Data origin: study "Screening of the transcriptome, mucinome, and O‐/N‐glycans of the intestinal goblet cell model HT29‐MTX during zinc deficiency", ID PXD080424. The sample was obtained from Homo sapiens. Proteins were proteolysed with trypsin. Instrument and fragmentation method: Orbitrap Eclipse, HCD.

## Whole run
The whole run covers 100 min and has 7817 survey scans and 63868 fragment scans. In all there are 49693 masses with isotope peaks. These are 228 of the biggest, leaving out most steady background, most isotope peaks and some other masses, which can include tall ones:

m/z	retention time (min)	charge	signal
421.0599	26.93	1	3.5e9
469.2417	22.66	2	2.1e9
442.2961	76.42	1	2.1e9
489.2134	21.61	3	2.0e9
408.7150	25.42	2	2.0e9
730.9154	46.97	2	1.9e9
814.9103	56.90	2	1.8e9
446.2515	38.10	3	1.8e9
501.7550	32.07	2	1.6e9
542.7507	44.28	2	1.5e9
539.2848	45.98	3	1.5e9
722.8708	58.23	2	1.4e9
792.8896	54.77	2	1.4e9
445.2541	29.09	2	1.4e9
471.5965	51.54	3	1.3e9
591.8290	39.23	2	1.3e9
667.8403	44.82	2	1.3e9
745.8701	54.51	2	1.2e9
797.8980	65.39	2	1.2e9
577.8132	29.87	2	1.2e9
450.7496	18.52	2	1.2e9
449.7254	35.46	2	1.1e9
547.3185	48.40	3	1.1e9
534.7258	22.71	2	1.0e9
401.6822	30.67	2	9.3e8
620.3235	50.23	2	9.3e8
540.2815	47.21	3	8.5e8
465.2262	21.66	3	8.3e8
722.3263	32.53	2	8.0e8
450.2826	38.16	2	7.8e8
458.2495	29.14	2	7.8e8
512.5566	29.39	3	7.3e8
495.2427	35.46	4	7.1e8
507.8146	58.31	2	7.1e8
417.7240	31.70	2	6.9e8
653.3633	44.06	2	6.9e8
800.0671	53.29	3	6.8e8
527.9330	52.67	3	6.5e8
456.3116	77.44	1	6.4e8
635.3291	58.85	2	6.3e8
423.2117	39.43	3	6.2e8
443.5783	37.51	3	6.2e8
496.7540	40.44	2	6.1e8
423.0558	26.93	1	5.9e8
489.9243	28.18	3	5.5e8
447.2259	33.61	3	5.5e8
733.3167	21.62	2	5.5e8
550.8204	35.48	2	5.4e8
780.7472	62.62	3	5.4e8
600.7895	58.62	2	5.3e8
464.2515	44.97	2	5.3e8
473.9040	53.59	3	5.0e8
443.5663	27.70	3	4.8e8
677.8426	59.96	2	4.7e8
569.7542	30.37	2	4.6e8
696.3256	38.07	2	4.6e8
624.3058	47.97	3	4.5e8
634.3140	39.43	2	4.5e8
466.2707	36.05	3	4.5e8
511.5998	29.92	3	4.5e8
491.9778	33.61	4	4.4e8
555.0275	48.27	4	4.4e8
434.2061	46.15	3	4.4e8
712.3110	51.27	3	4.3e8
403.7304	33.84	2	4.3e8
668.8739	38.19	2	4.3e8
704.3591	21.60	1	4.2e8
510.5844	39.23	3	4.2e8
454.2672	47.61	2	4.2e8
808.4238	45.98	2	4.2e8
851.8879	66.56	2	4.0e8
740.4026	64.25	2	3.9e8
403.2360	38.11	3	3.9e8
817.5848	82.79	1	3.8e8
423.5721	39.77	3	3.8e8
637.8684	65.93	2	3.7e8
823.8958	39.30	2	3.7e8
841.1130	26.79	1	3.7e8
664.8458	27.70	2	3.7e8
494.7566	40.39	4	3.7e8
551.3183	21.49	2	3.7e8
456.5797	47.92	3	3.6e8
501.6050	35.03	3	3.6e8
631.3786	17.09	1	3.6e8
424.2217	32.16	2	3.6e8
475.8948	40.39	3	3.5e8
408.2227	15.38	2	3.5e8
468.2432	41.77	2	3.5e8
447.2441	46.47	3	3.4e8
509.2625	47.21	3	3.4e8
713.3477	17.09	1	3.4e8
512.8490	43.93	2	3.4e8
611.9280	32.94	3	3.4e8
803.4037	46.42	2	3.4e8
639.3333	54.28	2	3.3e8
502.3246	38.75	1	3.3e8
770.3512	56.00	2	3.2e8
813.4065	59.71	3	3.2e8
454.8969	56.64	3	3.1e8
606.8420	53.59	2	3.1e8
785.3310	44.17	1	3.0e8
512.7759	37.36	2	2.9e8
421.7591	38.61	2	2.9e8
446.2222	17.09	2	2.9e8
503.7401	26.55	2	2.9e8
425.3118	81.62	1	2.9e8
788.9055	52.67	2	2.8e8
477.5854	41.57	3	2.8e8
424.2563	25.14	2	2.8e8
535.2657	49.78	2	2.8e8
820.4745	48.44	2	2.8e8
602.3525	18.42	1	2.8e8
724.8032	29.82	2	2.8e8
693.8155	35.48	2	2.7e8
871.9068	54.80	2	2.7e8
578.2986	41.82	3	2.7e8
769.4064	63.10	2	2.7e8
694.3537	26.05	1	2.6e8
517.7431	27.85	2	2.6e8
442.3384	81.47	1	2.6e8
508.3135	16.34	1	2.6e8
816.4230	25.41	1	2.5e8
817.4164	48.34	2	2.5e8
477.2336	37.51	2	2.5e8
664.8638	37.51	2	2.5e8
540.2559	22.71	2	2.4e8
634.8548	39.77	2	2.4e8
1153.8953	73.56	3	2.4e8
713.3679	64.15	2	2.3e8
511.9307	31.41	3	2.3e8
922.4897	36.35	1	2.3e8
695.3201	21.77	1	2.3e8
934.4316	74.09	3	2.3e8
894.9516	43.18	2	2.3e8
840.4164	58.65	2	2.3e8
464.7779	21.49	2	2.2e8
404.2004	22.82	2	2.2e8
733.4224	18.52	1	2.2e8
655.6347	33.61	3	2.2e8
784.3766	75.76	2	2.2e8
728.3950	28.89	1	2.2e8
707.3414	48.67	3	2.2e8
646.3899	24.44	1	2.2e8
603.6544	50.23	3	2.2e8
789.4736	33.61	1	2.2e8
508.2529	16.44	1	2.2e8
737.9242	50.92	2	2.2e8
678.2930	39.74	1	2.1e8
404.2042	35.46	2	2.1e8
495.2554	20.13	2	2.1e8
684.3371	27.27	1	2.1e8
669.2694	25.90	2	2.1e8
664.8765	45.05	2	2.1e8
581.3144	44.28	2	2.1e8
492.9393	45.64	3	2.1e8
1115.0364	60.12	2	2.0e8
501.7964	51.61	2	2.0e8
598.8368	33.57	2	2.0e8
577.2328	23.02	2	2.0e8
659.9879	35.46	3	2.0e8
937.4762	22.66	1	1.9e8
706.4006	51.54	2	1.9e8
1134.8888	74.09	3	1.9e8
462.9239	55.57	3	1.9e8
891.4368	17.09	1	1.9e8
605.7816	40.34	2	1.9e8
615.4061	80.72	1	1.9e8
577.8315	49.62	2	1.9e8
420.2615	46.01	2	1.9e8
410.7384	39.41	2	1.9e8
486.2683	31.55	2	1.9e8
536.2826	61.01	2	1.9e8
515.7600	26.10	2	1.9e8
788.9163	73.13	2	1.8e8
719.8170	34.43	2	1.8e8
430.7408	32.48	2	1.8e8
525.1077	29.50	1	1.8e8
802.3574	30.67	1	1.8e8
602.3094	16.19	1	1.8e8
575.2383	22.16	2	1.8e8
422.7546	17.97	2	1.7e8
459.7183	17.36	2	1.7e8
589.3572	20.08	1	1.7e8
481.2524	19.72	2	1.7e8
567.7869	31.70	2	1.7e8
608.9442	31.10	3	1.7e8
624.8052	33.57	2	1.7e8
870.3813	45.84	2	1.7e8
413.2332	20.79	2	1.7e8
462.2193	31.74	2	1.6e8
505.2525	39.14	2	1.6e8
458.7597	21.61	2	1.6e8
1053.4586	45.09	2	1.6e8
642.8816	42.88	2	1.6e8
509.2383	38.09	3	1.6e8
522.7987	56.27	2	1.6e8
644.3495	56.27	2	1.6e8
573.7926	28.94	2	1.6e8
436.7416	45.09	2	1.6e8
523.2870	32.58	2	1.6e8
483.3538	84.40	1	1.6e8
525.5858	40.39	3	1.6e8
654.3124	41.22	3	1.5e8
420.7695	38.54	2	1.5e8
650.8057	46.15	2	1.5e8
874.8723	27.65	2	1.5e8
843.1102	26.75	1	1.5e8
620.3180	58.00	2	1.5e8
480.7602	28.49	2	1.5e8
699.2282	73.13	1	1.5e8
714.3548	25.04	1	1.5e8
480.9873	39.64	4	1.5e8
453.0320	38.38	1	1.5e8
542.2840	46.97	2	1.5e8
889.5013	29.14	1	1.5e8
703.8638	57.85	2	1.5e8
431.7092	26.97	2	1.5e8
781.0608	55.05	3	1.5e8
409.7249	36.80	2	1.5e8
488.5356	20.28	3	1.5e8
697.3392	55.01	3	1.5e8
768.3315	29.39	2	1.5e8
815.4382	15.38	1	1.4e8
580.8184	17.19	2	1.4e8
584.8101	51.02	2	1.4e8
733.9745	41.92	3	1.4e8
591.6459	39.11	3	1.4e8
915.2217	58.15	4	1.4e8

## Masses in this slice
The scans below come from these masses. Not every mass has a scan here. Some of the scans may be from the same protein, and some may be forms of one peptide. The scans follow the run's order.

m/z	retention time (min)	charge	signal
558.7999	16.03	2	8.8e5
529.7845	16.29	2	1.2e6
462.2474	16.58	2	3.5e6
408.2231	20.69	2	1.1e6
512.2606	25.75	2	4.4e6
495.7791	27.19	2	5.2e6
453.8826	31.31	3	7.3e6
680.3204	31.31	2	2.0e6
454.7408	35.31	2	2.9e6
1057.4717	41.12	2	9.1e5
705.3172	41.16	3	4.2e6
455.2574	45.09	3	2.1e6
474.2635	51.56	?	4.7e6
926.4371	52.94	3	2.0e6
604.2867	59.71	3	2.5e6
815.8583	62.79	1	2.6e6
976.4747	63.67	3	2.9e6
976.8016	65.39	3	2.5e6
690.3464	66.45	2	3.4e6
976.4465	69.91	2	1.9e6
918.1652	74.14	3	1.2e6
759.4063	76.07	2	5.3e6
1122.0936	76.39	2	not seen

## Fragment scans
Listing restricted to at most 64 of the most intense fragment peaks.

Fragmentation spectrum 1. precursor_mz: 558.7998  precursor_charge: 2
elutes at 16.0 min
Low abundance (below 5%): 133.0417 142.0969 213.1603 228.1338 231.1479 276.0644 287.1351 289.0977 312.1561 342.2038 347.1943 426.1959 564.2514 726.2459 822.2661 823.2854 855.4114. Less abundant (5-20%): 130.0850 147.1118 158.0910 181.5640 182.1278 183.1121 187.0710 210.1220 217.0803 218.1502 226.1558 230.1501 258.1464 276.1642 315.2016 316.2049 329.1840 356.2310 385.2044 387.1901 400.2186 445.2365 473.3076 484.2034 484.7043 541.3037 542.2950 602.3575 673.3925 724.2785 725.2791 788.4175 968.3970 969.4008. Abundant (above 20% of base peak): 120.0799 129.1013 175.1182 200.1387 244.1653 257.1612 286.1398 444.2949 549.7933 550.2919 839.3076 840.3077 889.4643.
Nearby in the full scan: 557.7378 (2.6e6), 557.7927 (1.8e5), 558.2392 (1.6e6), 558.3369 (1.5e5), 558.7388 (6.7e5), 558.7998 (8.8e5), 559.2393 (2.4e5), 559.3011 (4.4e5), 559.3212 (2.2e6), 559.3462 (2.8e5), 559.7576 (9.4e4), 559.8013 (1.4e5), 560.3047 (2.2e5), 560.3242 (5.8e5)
Assignment: QVTDAETKPK
Chance of being right: 99%
Protein: Mitotic checkpoint protein BUB3 (BUB3, O43684)
Annotated peaks: 129.10 = y1-H2O, 550.29 = prec-NH3++, 549.79 = prec-H2O++, 244.17 = y2, 889.46 = y8, 200.14 = a2, 147.11 = y1, 673.39 = y6, 130.09 = y1-NH3, 788.42 = y7, 473.31 = y4, 329.18 = b3, 210.12 = b2-H2O, 602.36 = y5, 445.24 = y8++, 226.16 = y2-H2O, 387.19 = int(VTDA), 228.13 = b2, 426.20 = b4-H2O, 312.16 = b3-NH3, 855.41 = b8-H2O

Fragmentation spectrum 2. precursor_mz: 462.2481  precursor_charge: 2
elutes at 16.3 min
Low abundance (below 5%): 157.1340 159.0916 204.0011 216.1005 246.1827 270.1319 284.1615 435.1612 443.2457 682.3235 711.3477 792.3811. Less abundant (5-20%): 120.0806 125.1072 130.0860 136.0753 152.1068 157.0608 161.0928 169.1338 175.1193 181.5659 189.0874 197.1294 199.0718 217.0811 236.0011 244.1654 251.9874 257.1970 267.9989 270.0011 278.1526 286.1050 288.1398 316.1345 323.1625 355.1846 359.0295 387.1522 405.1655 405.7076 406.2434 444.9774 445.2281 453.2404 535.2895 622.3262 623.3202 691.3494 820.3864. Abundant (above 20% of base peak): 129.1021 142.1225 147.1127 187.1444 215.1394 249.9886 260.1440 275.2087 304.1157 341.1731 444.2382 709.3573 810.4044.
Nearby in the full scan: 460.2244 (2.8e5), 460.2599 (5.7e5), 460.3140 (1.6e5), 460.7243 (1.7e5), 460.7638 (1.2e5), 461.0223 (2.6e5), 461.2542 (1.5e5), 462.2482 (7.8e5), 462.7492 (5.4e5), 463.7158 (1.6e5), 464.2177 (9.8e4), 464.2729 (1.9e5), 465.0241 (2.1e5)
Assignment: LTSSEMKK
Chance of being right: 99%
Protein: Coagulation factor V (F5, P12259)
Annotated peaks: 709.36 = y6, 129.10 = y1-H2O, 810.40 = y7, 187.14 = a2, 147.11 = y1, 215.14 = b2, 304.12 = int(SSE), 260.14 = int(MK), 275.21 = y2, 622.33 = y5, 130.09 = y1-NH3, 406.24 = y3, 286.11 = int(SSE-H2O), 405.71 = y7++, 197.13 = b2-H2O, 217.08 = int(SE), 453.24 = prec-H2O++, 189.09 = int(TS), 691.35 = y6-H2O, 405.17 = int(TSSE), 257.20 = y2-H2O, 199.07 = int(SE-H2O), 355.18 = y6++, 535.29 = y4, 161.09 = int(TS-CO), 792.38 = y7-H2O, 284.16 = b3-H2O

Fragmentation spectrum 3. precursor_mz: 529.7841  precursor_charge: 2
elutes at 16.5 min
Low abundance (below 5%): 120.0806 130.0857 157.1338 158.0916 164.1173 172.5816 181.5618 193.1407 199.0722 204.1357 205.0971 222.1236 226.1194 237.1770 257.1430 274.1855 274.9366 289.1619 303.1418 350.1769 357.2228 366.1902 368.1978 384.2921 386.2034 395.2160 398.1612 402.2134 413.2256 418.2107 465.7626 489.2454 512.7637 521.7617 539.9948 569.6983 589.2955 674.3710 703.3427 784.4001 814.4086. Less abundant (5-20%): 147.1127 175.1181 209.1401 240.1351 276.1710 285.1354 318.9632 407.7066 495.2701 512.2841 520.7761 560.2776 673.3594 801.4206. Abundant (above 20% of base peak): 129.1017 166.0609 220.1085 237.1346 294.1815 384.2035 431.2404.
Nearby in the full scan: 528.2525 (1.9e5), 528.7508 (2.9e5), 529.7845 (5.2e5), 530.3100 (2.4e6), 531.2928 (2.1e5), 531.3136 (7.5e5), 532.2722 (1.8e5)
Assignment: EKQLAAENR
Chance of being right: 90%
Protein: Myosin-9 (MYH9, P35579)
Annotated peaks: 560.28 = y5, 801.42 = y7, 673.36 = y6, 240.14 = b2-H2O, 175.12 = y1, 520.78 = prec-H2O++, 489.25 = y4, 289.16 = y2, 386.20 = b3, 784.40 = y7-NH3, 368.20 = b3-H2O, 418.21 = y3, 158.09 = y1-NH3

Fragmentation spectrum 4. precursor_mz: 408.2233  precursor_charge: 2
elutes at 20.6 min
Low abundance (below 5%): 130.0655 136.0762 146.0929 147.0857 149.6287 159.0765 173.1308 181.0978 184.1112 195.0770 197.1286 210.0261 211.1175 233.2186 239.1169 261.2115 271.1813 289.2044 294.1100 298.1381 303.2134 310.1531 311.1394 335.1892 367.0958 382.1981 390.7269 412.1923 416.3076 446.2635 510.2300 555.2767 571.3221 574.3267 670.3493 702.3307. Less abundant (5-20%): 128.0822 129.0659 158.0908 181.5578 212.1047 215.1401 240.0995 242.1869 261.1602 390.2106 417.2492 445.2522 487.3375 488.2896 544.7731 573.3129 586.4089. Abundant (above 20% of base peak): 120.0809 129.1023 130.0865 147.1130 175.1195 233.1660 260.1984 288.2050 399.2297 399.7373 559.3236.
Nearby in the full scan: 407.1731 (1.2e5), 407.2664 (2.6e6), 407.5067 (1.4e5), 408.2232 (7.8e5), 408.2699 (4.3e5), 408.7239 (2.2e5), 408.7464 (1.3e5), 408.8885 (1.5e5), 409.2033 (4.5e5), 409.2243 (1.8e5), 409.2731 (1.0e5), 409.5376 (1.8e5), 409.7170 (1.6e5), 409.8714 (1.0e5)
Assignment: QQAAELR
Chance of being right: 98%
Protein: 26S proteasome non-ATPase regulatory subunit 5 (PSMD5, Q16401)
Annotated peaks: 559.32 = y5, 175.12 = y1, 288.21 = y2, 488.29 = y4, 240.10 = b2-NH3, 417.25 = y3, 158.09 = y1-NH3, 510.23 = b5-H2O, 239.12 = b2-H2O, 670.35 = y6-NH3, 311.14 = b3-NH3, 335.19 = y6-H2O++, 310.15 = b3-H2O, 271.18 = y2-NH3

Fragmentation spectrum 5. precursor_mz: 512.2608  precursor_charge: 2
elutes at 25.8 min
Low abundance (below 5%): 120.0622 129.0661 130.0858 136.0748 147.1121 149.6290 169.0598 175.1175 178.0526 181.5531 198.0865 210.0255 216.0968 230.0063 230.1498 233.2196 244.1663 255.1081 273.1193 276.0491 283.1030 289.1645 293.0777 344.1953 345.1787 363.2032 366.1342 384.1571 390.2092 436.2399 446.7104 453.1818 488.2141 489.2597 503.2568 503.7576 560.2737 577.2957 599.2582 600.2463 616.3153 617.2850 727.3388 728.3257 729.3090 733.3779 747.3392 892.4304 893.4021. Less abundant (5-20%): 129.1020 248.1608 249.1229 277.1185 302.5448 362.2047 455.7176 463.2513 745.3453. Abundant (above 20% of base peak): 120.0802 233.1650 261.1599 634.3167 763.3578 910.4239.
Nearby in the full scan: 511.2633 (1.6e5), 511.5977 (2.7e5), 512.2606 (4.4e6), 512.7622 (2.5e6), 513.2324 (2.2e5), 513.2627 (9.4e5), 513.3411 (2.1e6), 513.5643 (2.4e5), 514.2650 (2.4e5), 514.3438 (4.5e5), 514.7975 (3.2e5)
Assignment: IFEGNTNTK
Chance of being right: 99%
Protein: Coagulation factor V (F5, P12259)
Annotated peaks: 763.36 = y7, 233.17 = a2, 910.42 = y8, 634.32 = y6, 120.08 = F immonium, 261.16 = b2, 745.35 = y7-H2O, 362.20 = y3, 249.12 = int(FE-CO), 455.72 = y8++, 463.25 = y4, 129.10 = y1-H2O, 277.12 = int(FE), 248.16 = y2, 617.29 = y6-NH3, 147.11 = y1, 216.10 = int(NT), 893.40 = y8-NH3, 577.30 = y5, 345.18 = y3-NH3, 446.71 = y8-H2O++, 230.15 = y2-H2O, 130.09 = y1-NH3, 503.76 = prec-H2O++ iso1, 503.26 = prec-H2O++, 344.20 = y3-H2O, 560.27 = y5-NH3, 273.12 = int(GNT), 255.11 = int(GNT-H2O), 198.09 = int(NT-H2O)

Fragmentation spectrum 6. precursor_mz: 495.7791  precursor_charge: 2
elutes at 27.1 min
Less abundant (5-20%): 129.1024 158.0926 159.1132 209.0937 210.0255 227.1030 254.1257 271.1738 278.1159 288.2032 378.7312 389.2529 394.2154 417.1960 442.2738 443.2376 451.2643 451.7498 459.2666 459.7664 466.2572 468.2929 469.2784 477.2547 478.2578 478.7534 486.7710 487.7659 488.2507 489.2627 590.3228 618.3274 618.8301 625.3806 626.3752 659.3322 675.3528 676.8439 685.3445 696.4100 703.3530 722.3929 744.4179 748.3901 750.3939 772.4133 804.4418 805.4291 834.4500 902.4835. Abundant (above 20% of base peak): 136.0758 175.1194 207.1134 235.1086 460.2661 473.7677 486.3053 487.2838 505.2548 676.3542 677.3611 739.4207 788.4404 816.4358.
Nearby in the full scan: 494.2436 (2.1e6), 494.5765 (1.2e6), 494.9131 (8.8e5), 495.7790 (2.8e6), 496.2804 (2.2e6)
Assignment: AYNRPTLR
Chance of being right: 99%
Protein: Coagulation factor V (F5, P12259)
Annotated peaks: 175.12 = y1, 207.11 = a2, 486.31 = y4, 136.08 = Y immonium, 739.42 = y6-NH3, 788.44 = a7, 460.27 = y7++, 505.25 = b4, 816.44 = b7, 235.11 = b2, 625.38 = y5-NH3, 703.35 = b6, 469.28 = y4-NH3, 902.48 = y7-NH3, 158.09 = y1-NH3, 451.75 = y7-NH3++, 486.77 = prec-H2O++, 271.17 = y2-NH3, 378.73 = y6++, 278.12 = int(YN), 685.34 = b6-H2O, 468.29 = y4-H2O, 288.20 = y2, 389.25 = y3

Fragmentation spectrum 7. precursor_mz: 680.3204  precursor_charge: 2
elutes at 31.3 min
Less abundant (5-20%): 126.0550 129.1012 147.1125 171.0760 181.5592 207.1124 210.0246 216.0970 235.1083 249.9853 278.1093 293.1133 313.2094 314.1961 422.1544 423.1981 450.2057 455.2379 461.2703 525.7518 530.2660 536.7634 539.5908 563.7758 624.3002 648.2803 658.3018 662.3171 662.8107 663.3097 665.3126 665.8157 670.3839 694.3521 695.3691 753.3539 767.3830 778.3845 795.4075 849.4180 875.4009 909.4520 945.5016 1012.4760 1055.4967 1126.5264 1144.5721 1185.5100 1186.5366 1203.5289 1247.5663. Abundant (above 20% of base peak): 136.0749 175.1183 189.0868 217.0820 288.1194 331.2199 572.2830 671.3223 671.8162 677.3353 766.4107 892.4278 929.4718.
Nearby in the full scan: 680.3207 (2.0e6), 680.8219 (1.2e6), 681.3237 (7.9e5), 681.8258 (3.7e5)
Assignment: SEAYNTFSERR
Chance of being right: 99%
Protein: Coagulation factor V (F5, P12259)
Annotated peaks: 217.08 = b2, 572.28 = y9++, 175.12 = y1, 288.12 = b3, 136.07 = Y immonium, 671.82 = prec-NH3++, 189.09 = a2, 892.43 = y7-NH3, 331.22 = y2, 671.32 = prec-H2O++, 677.34 = y5-NH3, 1126.53 = y9-NH3, 207.11 = int(AY-CO), 1055.50 = y8-NH3, 778.38 = y6-NH3, 530.27 = y4-NH3, 1185.51 = b10, 216.10 = int(NT), 563.78 = y9-NH3++, 909.45 = y7, 314.20 = y2-NH3, 455.24 = y7++, 536.76 = y8++, 235.11 = int(AY), 795.41 = y6, 694.35 = y5, 313.21 = y2-H2O

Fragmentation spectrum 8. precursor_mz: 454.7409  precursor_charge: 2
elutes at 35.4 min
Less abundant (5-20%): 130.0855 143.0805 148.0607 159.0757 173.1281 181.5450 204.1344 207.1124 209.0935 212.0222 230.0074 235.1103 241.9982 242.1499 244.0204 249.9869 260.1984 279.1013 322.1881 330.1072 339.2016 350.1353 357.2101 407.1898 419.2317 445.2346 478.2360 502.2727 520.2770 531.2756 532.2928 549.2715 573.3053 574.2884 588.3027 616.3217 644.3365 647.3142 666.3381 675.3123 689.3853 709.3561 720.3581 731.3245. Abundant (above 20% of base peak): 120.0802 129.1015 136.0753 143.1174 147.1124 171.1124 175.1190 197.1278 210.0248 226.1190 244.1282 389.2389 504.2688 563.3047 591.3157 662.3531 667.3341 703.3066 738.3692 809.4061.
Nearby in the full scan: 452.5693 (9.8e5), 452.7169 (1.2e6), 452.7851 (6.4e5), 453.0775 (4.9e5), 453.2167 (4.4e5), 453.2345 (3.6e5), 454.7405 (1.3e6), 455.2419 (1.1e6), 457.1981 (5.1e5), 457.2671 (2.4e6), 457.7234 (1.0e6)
Assignment: VAAYDKLE
Chance of being right: 99%
Protein: Myosin-9 (MYH9, P35579)
Annotated peaks: 143.12 = a2, 171.11 = b2, 738.37 = y6, 244.13 = y4-NH3++, 136.08 = Y immonium, 809.41 = y7, 667.33 = y5, 504.27 = y4, 389.24 = y3, 520.28 = int(YDKL), 242.15 = b3, 350.14 = int(AYD), 720.36 = y6-H2O, 148.06 = y1

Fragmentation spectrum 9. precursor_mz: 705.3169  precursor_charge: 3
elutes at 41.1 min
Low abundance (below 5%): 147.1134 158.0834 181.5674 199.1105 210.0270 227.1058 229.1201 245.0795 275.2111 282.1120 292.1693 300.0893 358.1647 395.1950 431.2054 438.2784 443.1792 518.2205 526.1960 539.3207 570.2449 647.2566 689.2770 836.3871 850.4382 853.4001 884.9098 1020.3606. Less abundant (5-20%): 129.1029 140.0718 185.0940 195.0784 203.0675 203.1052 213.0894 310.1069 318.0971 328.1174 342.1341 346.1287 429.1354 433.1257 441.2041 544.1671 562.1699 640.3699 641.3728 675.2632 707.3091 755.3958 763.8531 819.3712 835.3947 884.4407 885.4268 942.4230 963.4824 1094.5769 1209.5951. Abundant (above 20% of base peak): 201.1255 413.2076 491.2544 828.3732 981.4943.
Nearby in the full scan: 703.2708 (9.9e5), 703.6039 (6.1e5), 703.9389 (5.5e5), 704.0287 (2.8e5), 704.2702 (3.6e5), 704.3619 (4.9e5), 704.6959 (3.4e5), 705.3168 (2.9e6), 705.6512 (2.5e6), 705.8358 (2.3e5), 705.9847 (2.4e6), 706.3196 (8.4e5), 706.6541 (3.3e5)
Assignment: ETDIEDSDDIPEDTTYKK
Chance of being right: 99%
Protein: Coagulation factor V (F5, P12259)
Annotated peaks: 981.49 = y8, 828.37 = y14++, 491.25 = y8++, 201.13 = int(DI-CO), 433.13 = int(DSDD), 328.12 = b3-H2O, 318.10 = int(DSD), 763.85 = y13++, 129.10 = y1-H2O, 755.40 = y6, 884.44 = y7, 346.13 = b3, 342.13 = int(PED), 441.20 = b4-H2O, 819.37 = y14-H2O++, 942.42 = y16++, 203.11 = a2, 640.37 = y5, 213.09 = b2-H2O, 1094.58 = y9, 963.48 = y8-H2O, 203.07 = int(DS), 1209.60 = y10, 229.12 = int(DI), 227.11 = int(PE), 292.17 = int(YK), 884.91 = y15++, 275.21 = y2, 358.16 = int(DIE), 147.11 = y1, 1020.36 = b9, 539.32 = y4, 438.28 = y3, 443.18 = int(PEDT), 570.24 = b5-H2O, 199.11 = int(PE-CO), 245.08 = int(ED)

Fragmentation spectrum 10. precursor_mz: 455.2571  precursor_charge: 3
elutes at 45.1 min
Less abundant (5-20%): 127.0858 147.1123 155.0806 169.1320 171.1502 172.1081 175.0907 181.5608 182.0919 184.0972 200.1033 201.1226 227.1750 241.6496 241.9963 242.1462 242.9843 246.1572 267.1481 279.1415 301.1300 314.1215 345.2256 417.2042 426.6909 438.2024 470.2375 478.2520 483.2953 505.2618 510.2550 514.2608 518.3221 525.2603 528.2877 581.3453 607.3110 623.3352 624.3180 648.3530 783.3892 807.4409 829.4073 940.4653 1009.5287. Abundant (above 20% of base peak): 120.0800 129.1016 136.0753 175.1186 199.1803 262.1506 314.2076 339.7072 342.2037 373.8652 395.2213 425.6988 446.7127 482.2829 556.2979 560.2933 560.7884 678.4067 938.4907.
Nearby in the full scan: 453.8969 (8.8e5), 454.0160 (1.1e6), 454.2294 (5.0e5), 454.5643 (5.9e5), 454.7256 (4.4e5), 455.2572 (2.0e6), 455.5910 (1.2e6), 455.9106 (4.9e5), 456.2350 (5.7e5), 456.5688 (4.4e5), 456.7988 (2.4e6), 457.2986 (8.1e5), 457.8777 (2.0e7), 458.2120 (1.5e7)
Assignment: LLQAMEPVHVAR
Chance of being right: 99%
Protein: 26S proteasome non-ATPase regulatory subunit 5 (PSMD5, Q16401)
Annotated peaks: 678.41 = y6, 199.18 = a2, 175.12 = y1, 339.71 = y6++, 560.79 = y10-NH3++, 482.28 = y4, 560.29 = y10-H2O++, 395.22 = y7-H2O++, 938.49 = y8, 345.23 = y3, 246.16 = y2, 505.26 = y9++, 807.44 = y7, 227.18 = b2, 581.35 = y5, 241.65 = y4++, 1009.53 = y9

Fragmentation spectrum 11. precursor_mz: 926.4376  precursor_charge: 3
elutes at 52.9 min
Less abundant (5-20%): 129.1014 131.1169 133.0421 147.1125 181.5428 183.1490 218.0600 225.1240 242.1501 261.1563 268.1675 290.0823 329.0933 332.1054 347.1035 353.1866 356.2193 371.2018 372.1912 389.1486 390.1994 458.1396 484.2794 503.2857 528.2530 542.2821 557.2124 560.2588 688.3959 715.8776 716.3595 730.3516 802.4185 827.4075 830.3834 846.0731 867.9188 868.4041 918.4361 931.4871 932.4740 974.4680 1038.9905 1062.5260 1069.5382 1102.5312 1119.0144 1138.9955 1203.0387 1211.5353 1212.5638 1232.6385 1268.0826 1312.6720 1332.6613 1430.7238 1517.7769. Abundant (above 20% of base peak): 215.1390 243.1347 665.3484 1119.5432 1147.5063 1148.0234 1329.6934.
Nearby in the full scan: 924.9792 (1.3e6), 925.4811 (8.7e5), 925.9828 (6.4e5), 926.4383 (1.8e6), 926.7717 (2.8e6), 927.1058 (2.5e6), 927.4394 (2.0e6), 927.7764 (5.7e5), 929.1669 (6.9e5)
Assignment: LELQGC[+57.0215]EVNGC[+57.0215]STPLGMENGKIENK
Chance of being right: 99%
Protein: Coagulation factor V (F5, P12259)
Annotated peaks: 243.13 = b2, 1329.69 = y12, 215.14 = a2, 1119.54 = y10, 665.35 = y12++, 1147.51 = y21++, 242.15 = int(LQ), 356.22 = b3, 261.16 = y2, 129.10 = y1-H2O, 329.09 = int(GC[+57.0215]E-H2O), 1312.67 = y12-NH3, 372.19 = y3-H2O, 503.29 = y4, 931.49 = y8, 688.40 = y6, 218.06 = int(GC[+57.0215]), 390.20 = y3, 347.10 = int(GC[+57.0215]E), 974.47 = y18++, 133.04 = C(cam) immonium, 332.11 = int(NGC[+57.0215]), 268.17 = int(PLG), 225.12 = b2-H2O, 867.92 = y16++, 1102.53 = y10-NH3, 1203.04 = y22-NH3++, 1517.78 = y14, 1062.53 = y9, 830.38 = b7, 1430.72 = y13, 290.08 = int(C[+57.0215]E), 147.11 = y1, 1211.54 = y22++, 1268.08 = y23++, 484.28 = b4, 1232.64 = y11, 1038.99 = y19++, 1139.00 = y21-NH3++, 528.25 = int(PLGME), 715.88 = y13++, 389.15 = int(C[+57.0215]EV), 1119.01 = y20++

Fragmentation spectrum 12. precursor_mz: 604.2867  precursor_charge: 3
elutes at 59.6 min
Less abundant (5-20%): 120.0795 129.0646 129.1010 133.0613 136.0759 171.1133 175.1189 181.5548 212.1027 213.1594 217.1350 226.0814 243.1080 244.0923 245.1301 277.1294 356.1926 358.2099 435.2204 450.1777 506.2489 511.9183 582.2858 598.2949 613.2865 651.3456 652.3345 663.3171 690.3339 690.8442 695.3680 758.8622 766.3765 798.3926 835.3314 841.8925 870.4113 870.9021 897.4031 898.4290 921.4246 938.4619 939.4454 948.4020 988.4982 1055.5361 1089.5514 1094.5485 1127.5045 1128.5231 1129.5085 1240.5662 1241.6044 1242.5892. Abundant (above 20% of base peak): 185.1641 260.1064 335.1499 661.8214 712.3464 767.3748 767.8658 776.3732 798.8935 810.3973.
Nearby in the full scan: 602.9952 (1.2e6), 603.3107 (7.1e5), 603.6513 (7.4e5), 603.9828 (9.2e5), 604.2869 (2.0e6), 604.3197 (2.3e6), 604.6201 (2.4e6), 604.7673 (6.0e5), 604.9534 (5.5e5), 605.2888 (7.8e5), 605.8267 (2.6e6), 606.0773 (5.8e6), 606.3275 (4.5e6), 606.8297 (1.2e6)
Assignment: AGMQTPFLIMDRDC[+57.0215]R
Chance of being right: 99%
Protein: Coagulation factor V (F5, P12259)
Annotated peaks: 661.82 = y10++, 335.15 = y2, 712.35 = y11++, 776.37 = y12++, 767.87 = y12-NH3++, 767.37 = y12-H2O++, 260.11 = b3, 870.41 = y14++, 120.08 = F immonium, 841.89 = y13++, 948.40 = y7-NH3, 358.21 = int(PFL), 175.12 = y1, 217.14 = int(PF-CO), 613.29 = y9++, 129.06 = b2, 450.18 = y3, 245.13 = int(PF)
Likely co-fragmented peptide: LGVQDLFNSSK (2+), giving 171.11 = b2, 435.22 = y4, 582.29 = y5, 695.37 = y6, 810.40 = y7, 938.46 = y8, 1094.55 = y10

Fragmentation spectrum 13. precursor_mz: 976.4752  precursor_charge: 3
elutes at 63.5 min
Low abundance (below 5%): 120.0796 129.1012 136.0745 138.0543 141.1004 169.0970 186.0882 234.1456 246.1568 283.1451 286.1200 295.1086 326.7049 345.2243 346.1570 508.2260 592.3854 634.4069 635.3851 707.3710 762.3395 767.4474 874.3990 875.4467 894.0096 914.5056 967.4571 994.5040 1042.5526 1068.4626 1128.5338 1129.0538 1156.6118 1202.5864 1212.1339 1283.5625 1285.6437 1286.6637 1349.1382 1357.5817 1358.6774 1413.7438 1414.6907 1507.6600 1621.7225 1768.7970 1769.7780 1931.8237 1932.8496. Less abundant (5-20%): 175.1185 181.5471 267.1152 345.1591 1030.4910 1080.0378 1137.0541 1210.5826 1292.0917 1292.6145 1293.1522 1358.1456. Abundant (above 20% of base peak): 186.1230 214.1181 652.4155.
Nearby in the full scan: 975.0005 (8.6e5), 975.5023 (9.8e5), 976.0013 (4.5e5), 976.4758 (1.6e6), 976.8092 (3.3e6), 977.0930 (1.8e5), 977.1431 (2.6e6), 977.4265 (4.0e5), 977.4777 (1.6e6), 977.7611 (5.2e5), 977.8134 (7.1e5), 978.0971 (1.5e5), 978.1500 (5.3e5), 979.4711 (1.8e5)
Assignment: NVMYFNGNSDASTIKENQFDPPIVAR
Chance of being right: 99%
Protein: Coagulation factor V (F5, P12259)
Annotated peaks: 652.42 = y6, 186.12 = a2, 214.12 = b2, 345.16 = b3, 1137.05 = y21++, 1210.58 = y22++, 267.12 = int(MY-CO), 175.12 = y1, 1080.04 = y20++, 1292.09 = b23++, 1156.61 = y10, 767.45 = y7, 1413.74 = y12, 1285.64 = y11, 136.07 = Y immonium, 994.50 = y18++, 120.08 = F immonium, 635.39 = y6-NH3, 914.51 = y8, 707.37 = y12++, 295.11 = int(MY), 508.23 = b4, 1042.55 = y9, 326.70 = y6++, 246.16 = y2, 1349.14 = y24-NH3++, 1128.53 = y21-NH3++, 1283.56 = b23-NH3++, 345.22 = y3

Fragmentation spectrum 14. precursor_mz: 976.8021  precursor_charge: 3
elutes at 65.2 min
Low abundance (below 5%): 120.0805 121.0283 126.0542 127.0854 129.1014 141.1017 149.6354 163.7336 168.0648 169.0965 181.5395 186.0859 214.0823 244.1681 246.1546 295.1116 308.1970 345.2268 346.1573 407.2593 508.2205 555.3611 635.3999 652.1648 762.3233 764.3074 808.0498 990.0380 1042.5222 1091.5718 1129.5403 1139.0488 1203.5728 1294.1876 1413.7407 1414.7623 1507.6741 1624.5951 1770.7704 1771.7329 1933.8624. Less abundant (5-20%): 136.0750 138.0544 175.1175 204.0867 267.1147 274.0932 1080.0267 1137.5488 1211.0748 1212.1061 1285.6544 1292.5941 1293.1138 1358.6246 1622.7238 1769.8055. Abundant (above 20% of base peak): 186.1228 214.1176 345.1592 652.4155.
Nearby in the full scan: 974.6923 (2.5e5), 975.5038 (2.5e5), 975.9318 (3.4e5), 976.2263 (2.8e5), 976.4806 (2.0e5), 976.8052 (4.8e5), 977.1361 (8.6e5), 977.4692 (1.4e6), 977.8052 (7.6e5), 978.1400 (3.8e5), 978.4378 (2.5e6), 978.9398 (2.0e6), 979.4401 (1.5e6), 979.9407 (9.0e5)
Compared with scan 13, this peptide measures about 0.98 Da heavier. The peaks in common include scan 13's b4, y1, y2, y3, y6, y11, y12 and y20++. Shifted by that mass, divided by the ion's charge: scan 13's b23++ to 1292.59, y21++ to 1137.55, y22++ to 1211.07.
Assignment: NVMYFN[+0.9840]GNSDASTIKENQFDPPIVAR
Chance of being right: 85%
Protein: Coagulation factor V (F5, P12259)
Annotated peaks: 652.42 = y6, 186.12 = a2, 214.12 = b2, 345.16 = b3, 1137.55 = y21++, 1211.07 = y22++, 1292.59 = b23++, 267.11 = int(MY-CO), 136.08 = Y immonium, 1285.65 = y11, 175.12 = y1, 1080.03 = y20++, 295.11 = int(MY), 1413.74 = y12, 508.22 = b4, 635.40 = y6-NH3, 246.15 = y2, 555.36 = y5, 120.08 = F immonium, 1042.52 = y19-H2O++, 345.23 = y3, 308.20 = int(PPI)

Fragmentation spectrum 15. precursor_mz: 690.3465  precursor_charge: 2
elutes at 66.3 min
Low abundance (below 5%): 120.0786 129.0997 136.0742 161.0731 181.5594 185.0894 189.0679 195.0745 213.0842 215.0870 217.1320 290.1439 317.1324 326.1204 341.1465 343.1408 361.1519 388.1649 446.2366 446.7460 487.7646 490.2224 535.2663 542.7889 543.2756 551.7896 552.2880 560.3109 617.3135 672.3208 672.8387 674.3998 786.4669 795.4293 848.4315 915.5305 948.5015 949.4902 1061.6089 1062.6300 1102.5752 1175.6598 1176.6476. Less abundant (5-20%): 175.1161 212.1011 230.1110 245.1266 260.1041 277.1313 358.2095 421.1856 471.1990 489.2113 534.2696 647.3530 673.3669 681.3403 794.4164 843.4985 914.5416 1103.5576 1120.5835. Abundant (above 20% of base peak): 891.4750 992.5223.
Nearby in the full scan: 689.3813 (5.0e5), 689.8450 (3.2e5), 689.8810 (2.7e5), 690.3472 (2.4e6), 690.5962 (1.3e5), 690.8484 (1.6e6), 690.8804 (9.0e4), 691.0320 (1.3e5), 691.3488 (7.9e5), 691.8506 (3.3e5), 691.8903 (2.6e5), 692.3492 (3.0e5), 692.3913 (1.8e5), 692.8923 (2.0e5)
Against scan 12, this peptide measures about 431.16 Da lighter. The peaks in common include that scan's b3 and y1. Moved by the same mass, divided by the ion's charge: scan 12's y10++ to 446.24 (y7++ here).
Assignment: AGMQTPFLIMDR
Chance of being right: 99%
Protein: Coagulation factor V (F5, P12259)
Annotated peaks: 891.48 = y7, 992.52 = y8, 175.12 = y1, 260.10 = b3, 421.19 = y3, 534.27 = y4, 1120.58 = y9, 681.34 = prec-H2O++, 489.21 = b5, 794.42 = y6, 647.35 = y5, 358.21 = int(PFL), 212.10 = int(QT-H2O), 471.20 = b5-H2O, 1103.56 = y9-NH3, 245.13 = int(PF), 230.11 = int(QT), 343.14 = int(MQT-H2O), 388.16 = b4, 552.29 = y9-NH3++, 551.79 = y9-H2O++, 361.15 = int(MQT), 290.14 = y2, 446.24 = y7++, 189.07 = int(GM), 217.13 = int(PF-CO), 120.08 = F immonium, 487.76 = y8-H2O++, 1102.58 = y9-H2O, 617.31 = y10-H2O++, 161.07 = int(GM-CO)

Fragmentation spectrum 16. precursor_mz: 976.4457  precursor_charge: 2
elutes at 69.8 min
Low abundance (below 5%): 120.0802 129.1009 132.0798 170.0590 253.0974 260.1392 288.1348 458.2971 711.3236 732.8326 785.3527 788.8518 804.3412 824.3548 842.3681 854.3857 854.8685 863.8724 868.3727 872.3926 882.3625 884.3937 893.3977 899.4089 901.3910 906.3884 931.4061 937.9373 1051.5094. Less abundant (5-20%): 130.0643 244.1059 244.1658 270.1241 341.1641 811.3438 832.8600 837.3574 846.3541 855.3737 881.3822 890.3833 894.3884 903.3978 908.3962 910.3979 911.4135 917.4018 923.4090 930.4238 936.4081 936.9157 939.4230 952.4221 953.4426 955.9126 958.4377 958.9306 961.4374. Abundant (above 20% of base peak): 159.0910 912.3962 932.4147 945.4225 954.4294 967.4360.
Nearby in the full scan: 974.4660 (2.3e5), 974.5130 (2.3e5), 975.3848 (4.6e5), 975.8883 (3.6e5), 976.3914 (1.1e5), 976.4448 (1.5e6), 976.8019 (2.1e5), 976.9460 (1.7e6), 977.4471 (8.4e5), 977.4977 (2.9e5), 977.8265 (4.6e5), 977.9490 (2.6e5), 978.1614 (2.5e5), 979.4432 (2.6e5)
Assignment: no peptide assigned

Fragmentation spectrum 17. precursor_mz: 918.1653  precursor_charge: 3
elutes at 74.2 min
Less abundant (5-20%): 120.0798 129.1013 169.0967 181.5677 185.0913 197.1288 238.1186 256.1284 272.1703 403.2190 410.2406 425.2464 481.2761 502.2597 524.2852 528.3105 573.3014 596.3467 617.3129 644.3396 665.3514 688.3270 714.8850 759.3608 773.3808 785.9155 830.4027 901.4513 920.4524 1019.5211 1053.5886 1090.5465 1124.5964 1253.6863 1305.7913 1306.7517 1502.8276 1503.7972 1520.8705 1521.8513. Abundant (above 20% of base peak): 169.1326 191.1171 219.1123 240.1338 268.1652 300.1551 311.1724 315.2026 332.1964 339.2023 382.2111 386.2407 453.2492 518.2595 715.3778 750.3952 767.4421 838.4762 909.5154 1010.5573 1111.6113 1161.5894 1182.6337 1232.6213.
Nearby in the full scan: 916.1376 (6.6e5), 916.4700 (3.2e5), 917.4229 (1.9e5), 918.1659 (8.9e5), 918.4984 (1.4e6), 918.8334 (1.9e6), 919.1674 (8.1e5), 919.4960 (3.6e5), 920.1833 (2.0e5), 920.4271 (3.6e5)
Assignment: AFLADPSAFVAAAPVAAATTAAPAAAAAPAK
Chance of being right: 99%
Protein: Large ribosomal subunit protein uL10 (RPLP0, P05388)
Annotated peaks: 767.44 = y9, 838.48 = y10, 909.52 = y11, 1232.62 = b13, 219.11 = b2, 268.17 = int(APV), 315.20 = y3, 1010.56 = y12, 1111.61 = y13, 332.20 = b3, 518.26 = b5, 386.24 = y4, 339.20 = int(AAPV), 191.12 = a2, 311.17 = int(AAAP), 169.13 = int(PV-CO), 240.13 = int(AAP), 1182.63 = y14, 300.16 = int(LAD), 1161.59 = b12, 1019.52 = b10, 197.13 = int(PV), 920.45 = b9, 129.10 = y1-H2O, 410.24 = int(PVAAA), 1090.55 = b11, 573.30 = int(PSAFVA), 120.08 = F immonium, 169.10 = int(AP), 773.38 = b8, 256.13 = int(PSA), 238.12 = int(PSA-H2O), 1253.69 = y15, 1502.83 = y18-H2O, 528.31 = y6, 185.09 = int(PS), 1503.80 = y18-NH3

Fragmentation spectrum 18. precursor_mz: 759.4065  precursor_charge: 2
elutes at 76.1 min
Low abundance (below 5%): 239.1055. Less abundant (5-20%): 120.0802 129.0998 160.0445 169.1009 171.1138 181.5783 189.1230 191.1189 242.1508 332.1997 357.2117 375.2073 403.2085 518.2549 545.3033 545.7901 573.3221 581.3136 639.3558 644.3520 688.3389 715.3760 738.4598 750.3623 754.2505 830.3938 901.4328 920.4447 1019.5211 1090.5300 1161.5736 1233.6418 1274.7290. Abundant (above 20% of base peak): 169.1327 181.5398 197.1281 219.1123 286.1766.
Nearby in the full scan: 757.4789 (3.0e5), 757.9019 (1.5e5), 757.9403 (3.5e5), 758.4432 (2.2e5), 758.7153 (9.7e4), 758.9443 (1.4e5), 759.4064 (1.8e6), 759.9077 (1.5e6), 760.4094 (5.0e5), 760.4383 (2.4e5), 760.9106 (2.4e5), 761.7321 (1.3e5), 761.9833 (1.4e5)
Against scan 17, the neutral mass is about 1234.68 Da lighter. Shared peaks include scan 17's b2, b3, b5, b9, b10 and b12.
Assignment: AFLADPSAFVAAAPVA
Chance of being right: 99%
Protein: Large ribosomal subunit protein uL10 (RPLP0, P05388) (or a close relative)
Annotated peaks: 286.18 = y3, 219.11 = b2, 332.20 = b3, 191.12 = a2, 920.44 = b9, 242.15 = int(VAA), 357.21 = y4, 518.25 = b5, 1161.57 = b12, 1019.52 = b10, 120.08 = F immonium, 189.12 = y2, 171.11 = y2-H2O

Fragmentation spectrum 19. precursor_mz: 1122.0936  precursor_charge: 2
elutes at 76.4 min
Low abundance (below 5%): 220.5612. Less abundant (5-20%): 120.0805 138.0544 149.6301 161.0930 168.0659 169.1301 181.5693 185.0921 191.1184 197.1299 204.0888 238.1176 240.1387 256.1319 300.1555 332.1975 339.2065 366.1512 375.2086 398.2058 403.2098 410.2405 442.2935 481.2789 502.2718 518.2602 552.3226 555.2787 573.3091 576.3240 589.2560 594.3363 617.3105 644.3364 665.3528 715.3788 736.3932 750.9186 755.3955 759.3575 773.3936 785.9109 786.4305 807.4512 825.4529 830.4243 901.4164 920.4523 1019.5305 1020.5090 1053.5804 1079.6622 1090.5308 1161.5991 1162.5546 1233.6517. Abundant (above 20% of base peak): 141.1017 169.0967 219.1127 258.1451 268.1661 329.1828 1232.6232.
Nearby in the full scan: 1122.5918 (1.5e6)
Compared with scan 17, this peptide measures about 509.30 Da lighter. Shared peaks include that scan's b2, b3, b5, b8, b9, b10, b12 and b13. Shifted by that mass: that scan's y9 to 258.15 (y3 here), y10 to 329.18 (y4 here).
Assignment: AFLADPSAFVAAAPVAAATTAAPAA
Chance of being right: 90%
Protein: Large ribosomal subunit protein uL10 (RPLP0, P05388)
Annotated peaks: 258.15 = y3, 1232.62 = b13, 219.11 = b2, 329.18 = y4, 268.17 = int(APV), 518.26 = b5, 410.24 = int(PVAAA), 332.20 = b3, 1161.60 = b12, 1019.53 = b10, 300.16 = int(LAD), 256.13 = int(PSA), 920.45 = b9, 773.39 = b8, 161.09 = y2, 238.12 = int(PSA-H2O), 120.08 = F immonium, 191.12 = a2

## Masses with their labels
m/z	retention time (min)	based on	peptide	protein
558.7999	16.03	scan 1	QVTDAETKPK	BUB3
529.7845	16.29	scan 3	EKQLAAENR	MYH9
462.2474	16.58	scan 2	LTSSEMKK	F5
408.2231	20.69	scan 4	QQAAELR	PSMD5
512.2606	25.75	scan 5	IFEGNTNTK	F5
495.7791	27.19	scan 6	AYNRPTLR	F5
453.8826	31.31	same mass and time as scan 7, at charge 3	SEAYNTFSERR	F5
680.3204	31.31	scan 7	SEAYNTFSERR	F5
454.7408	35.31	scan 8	VAAYDKLE	MYH9
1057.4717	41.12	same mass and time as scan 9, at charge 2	ETDIEDSDDIPEDTTYKK	F5
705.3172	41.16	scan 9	ETDIEDSDDIPEDTTYKK	F5
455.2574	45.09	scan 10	LLQAMEPVHVAR	PSMD5
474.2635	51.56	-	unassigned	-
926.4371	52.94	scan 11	LELQGC[+57.0215]EVNGC[+57.0215]STPLGMENGKIENK	F5
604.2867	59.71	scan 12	AGMQTPFLIMDRDC[+57.0215]R	F5
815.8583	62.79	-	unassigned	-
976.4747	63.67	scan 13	NVMYFNGNSDASTIKENQFDPPIVAR	F5
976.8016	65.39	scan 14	NVMYFN[+0.9840]GNSDASTIKENQFDPPIVAR	F5
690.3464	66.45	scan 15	AGMQTPFLIMDR	F5
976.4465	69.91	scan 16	unassigned	-
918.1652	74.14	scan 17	AFLADPSAFVAAAPVAAATTAAPAAAAAPAK	RPLP0
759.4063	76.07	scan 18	AFLADPSAFVAAAPVA	RPLP0 (or a close relative)
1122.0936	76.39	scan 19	AFLADPSAFVAAAPVAAATTAAPAA	RPLP0

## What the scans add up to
- Scans 2, 5, 6, 7, 9, 11, 12, 13, 14 and 15: 9 peptides of Coagulation factor V (F5, P12259). These scans cover residues 1053-1063, 1600-1617, 1794-1801, 1894-1908, 2014-2039, 2048-2080 and 2177-2185 of its 2224 residues.
- Scans 3 and 8: 2 peptides of Myosin-9 (MYH9, P35579). These scans cover residues 859-867 and 1405-1412 of its 1960 residues.
- Scans 4 and 10: 2 peptides of 26S proteasome non-ATPase regulatory subunit 5 (PSMD5, Q16401). These scans cover residues 39-45 and 71-82 of its 504 residues.
- Scans 17, 18 and 19: 3 peptides of Large ribosomal subunit protein uL10 (RPLP0, P05388). These scans cover residues 267-297 of its 317 residues. 1 of the peptides could also come from a close relative.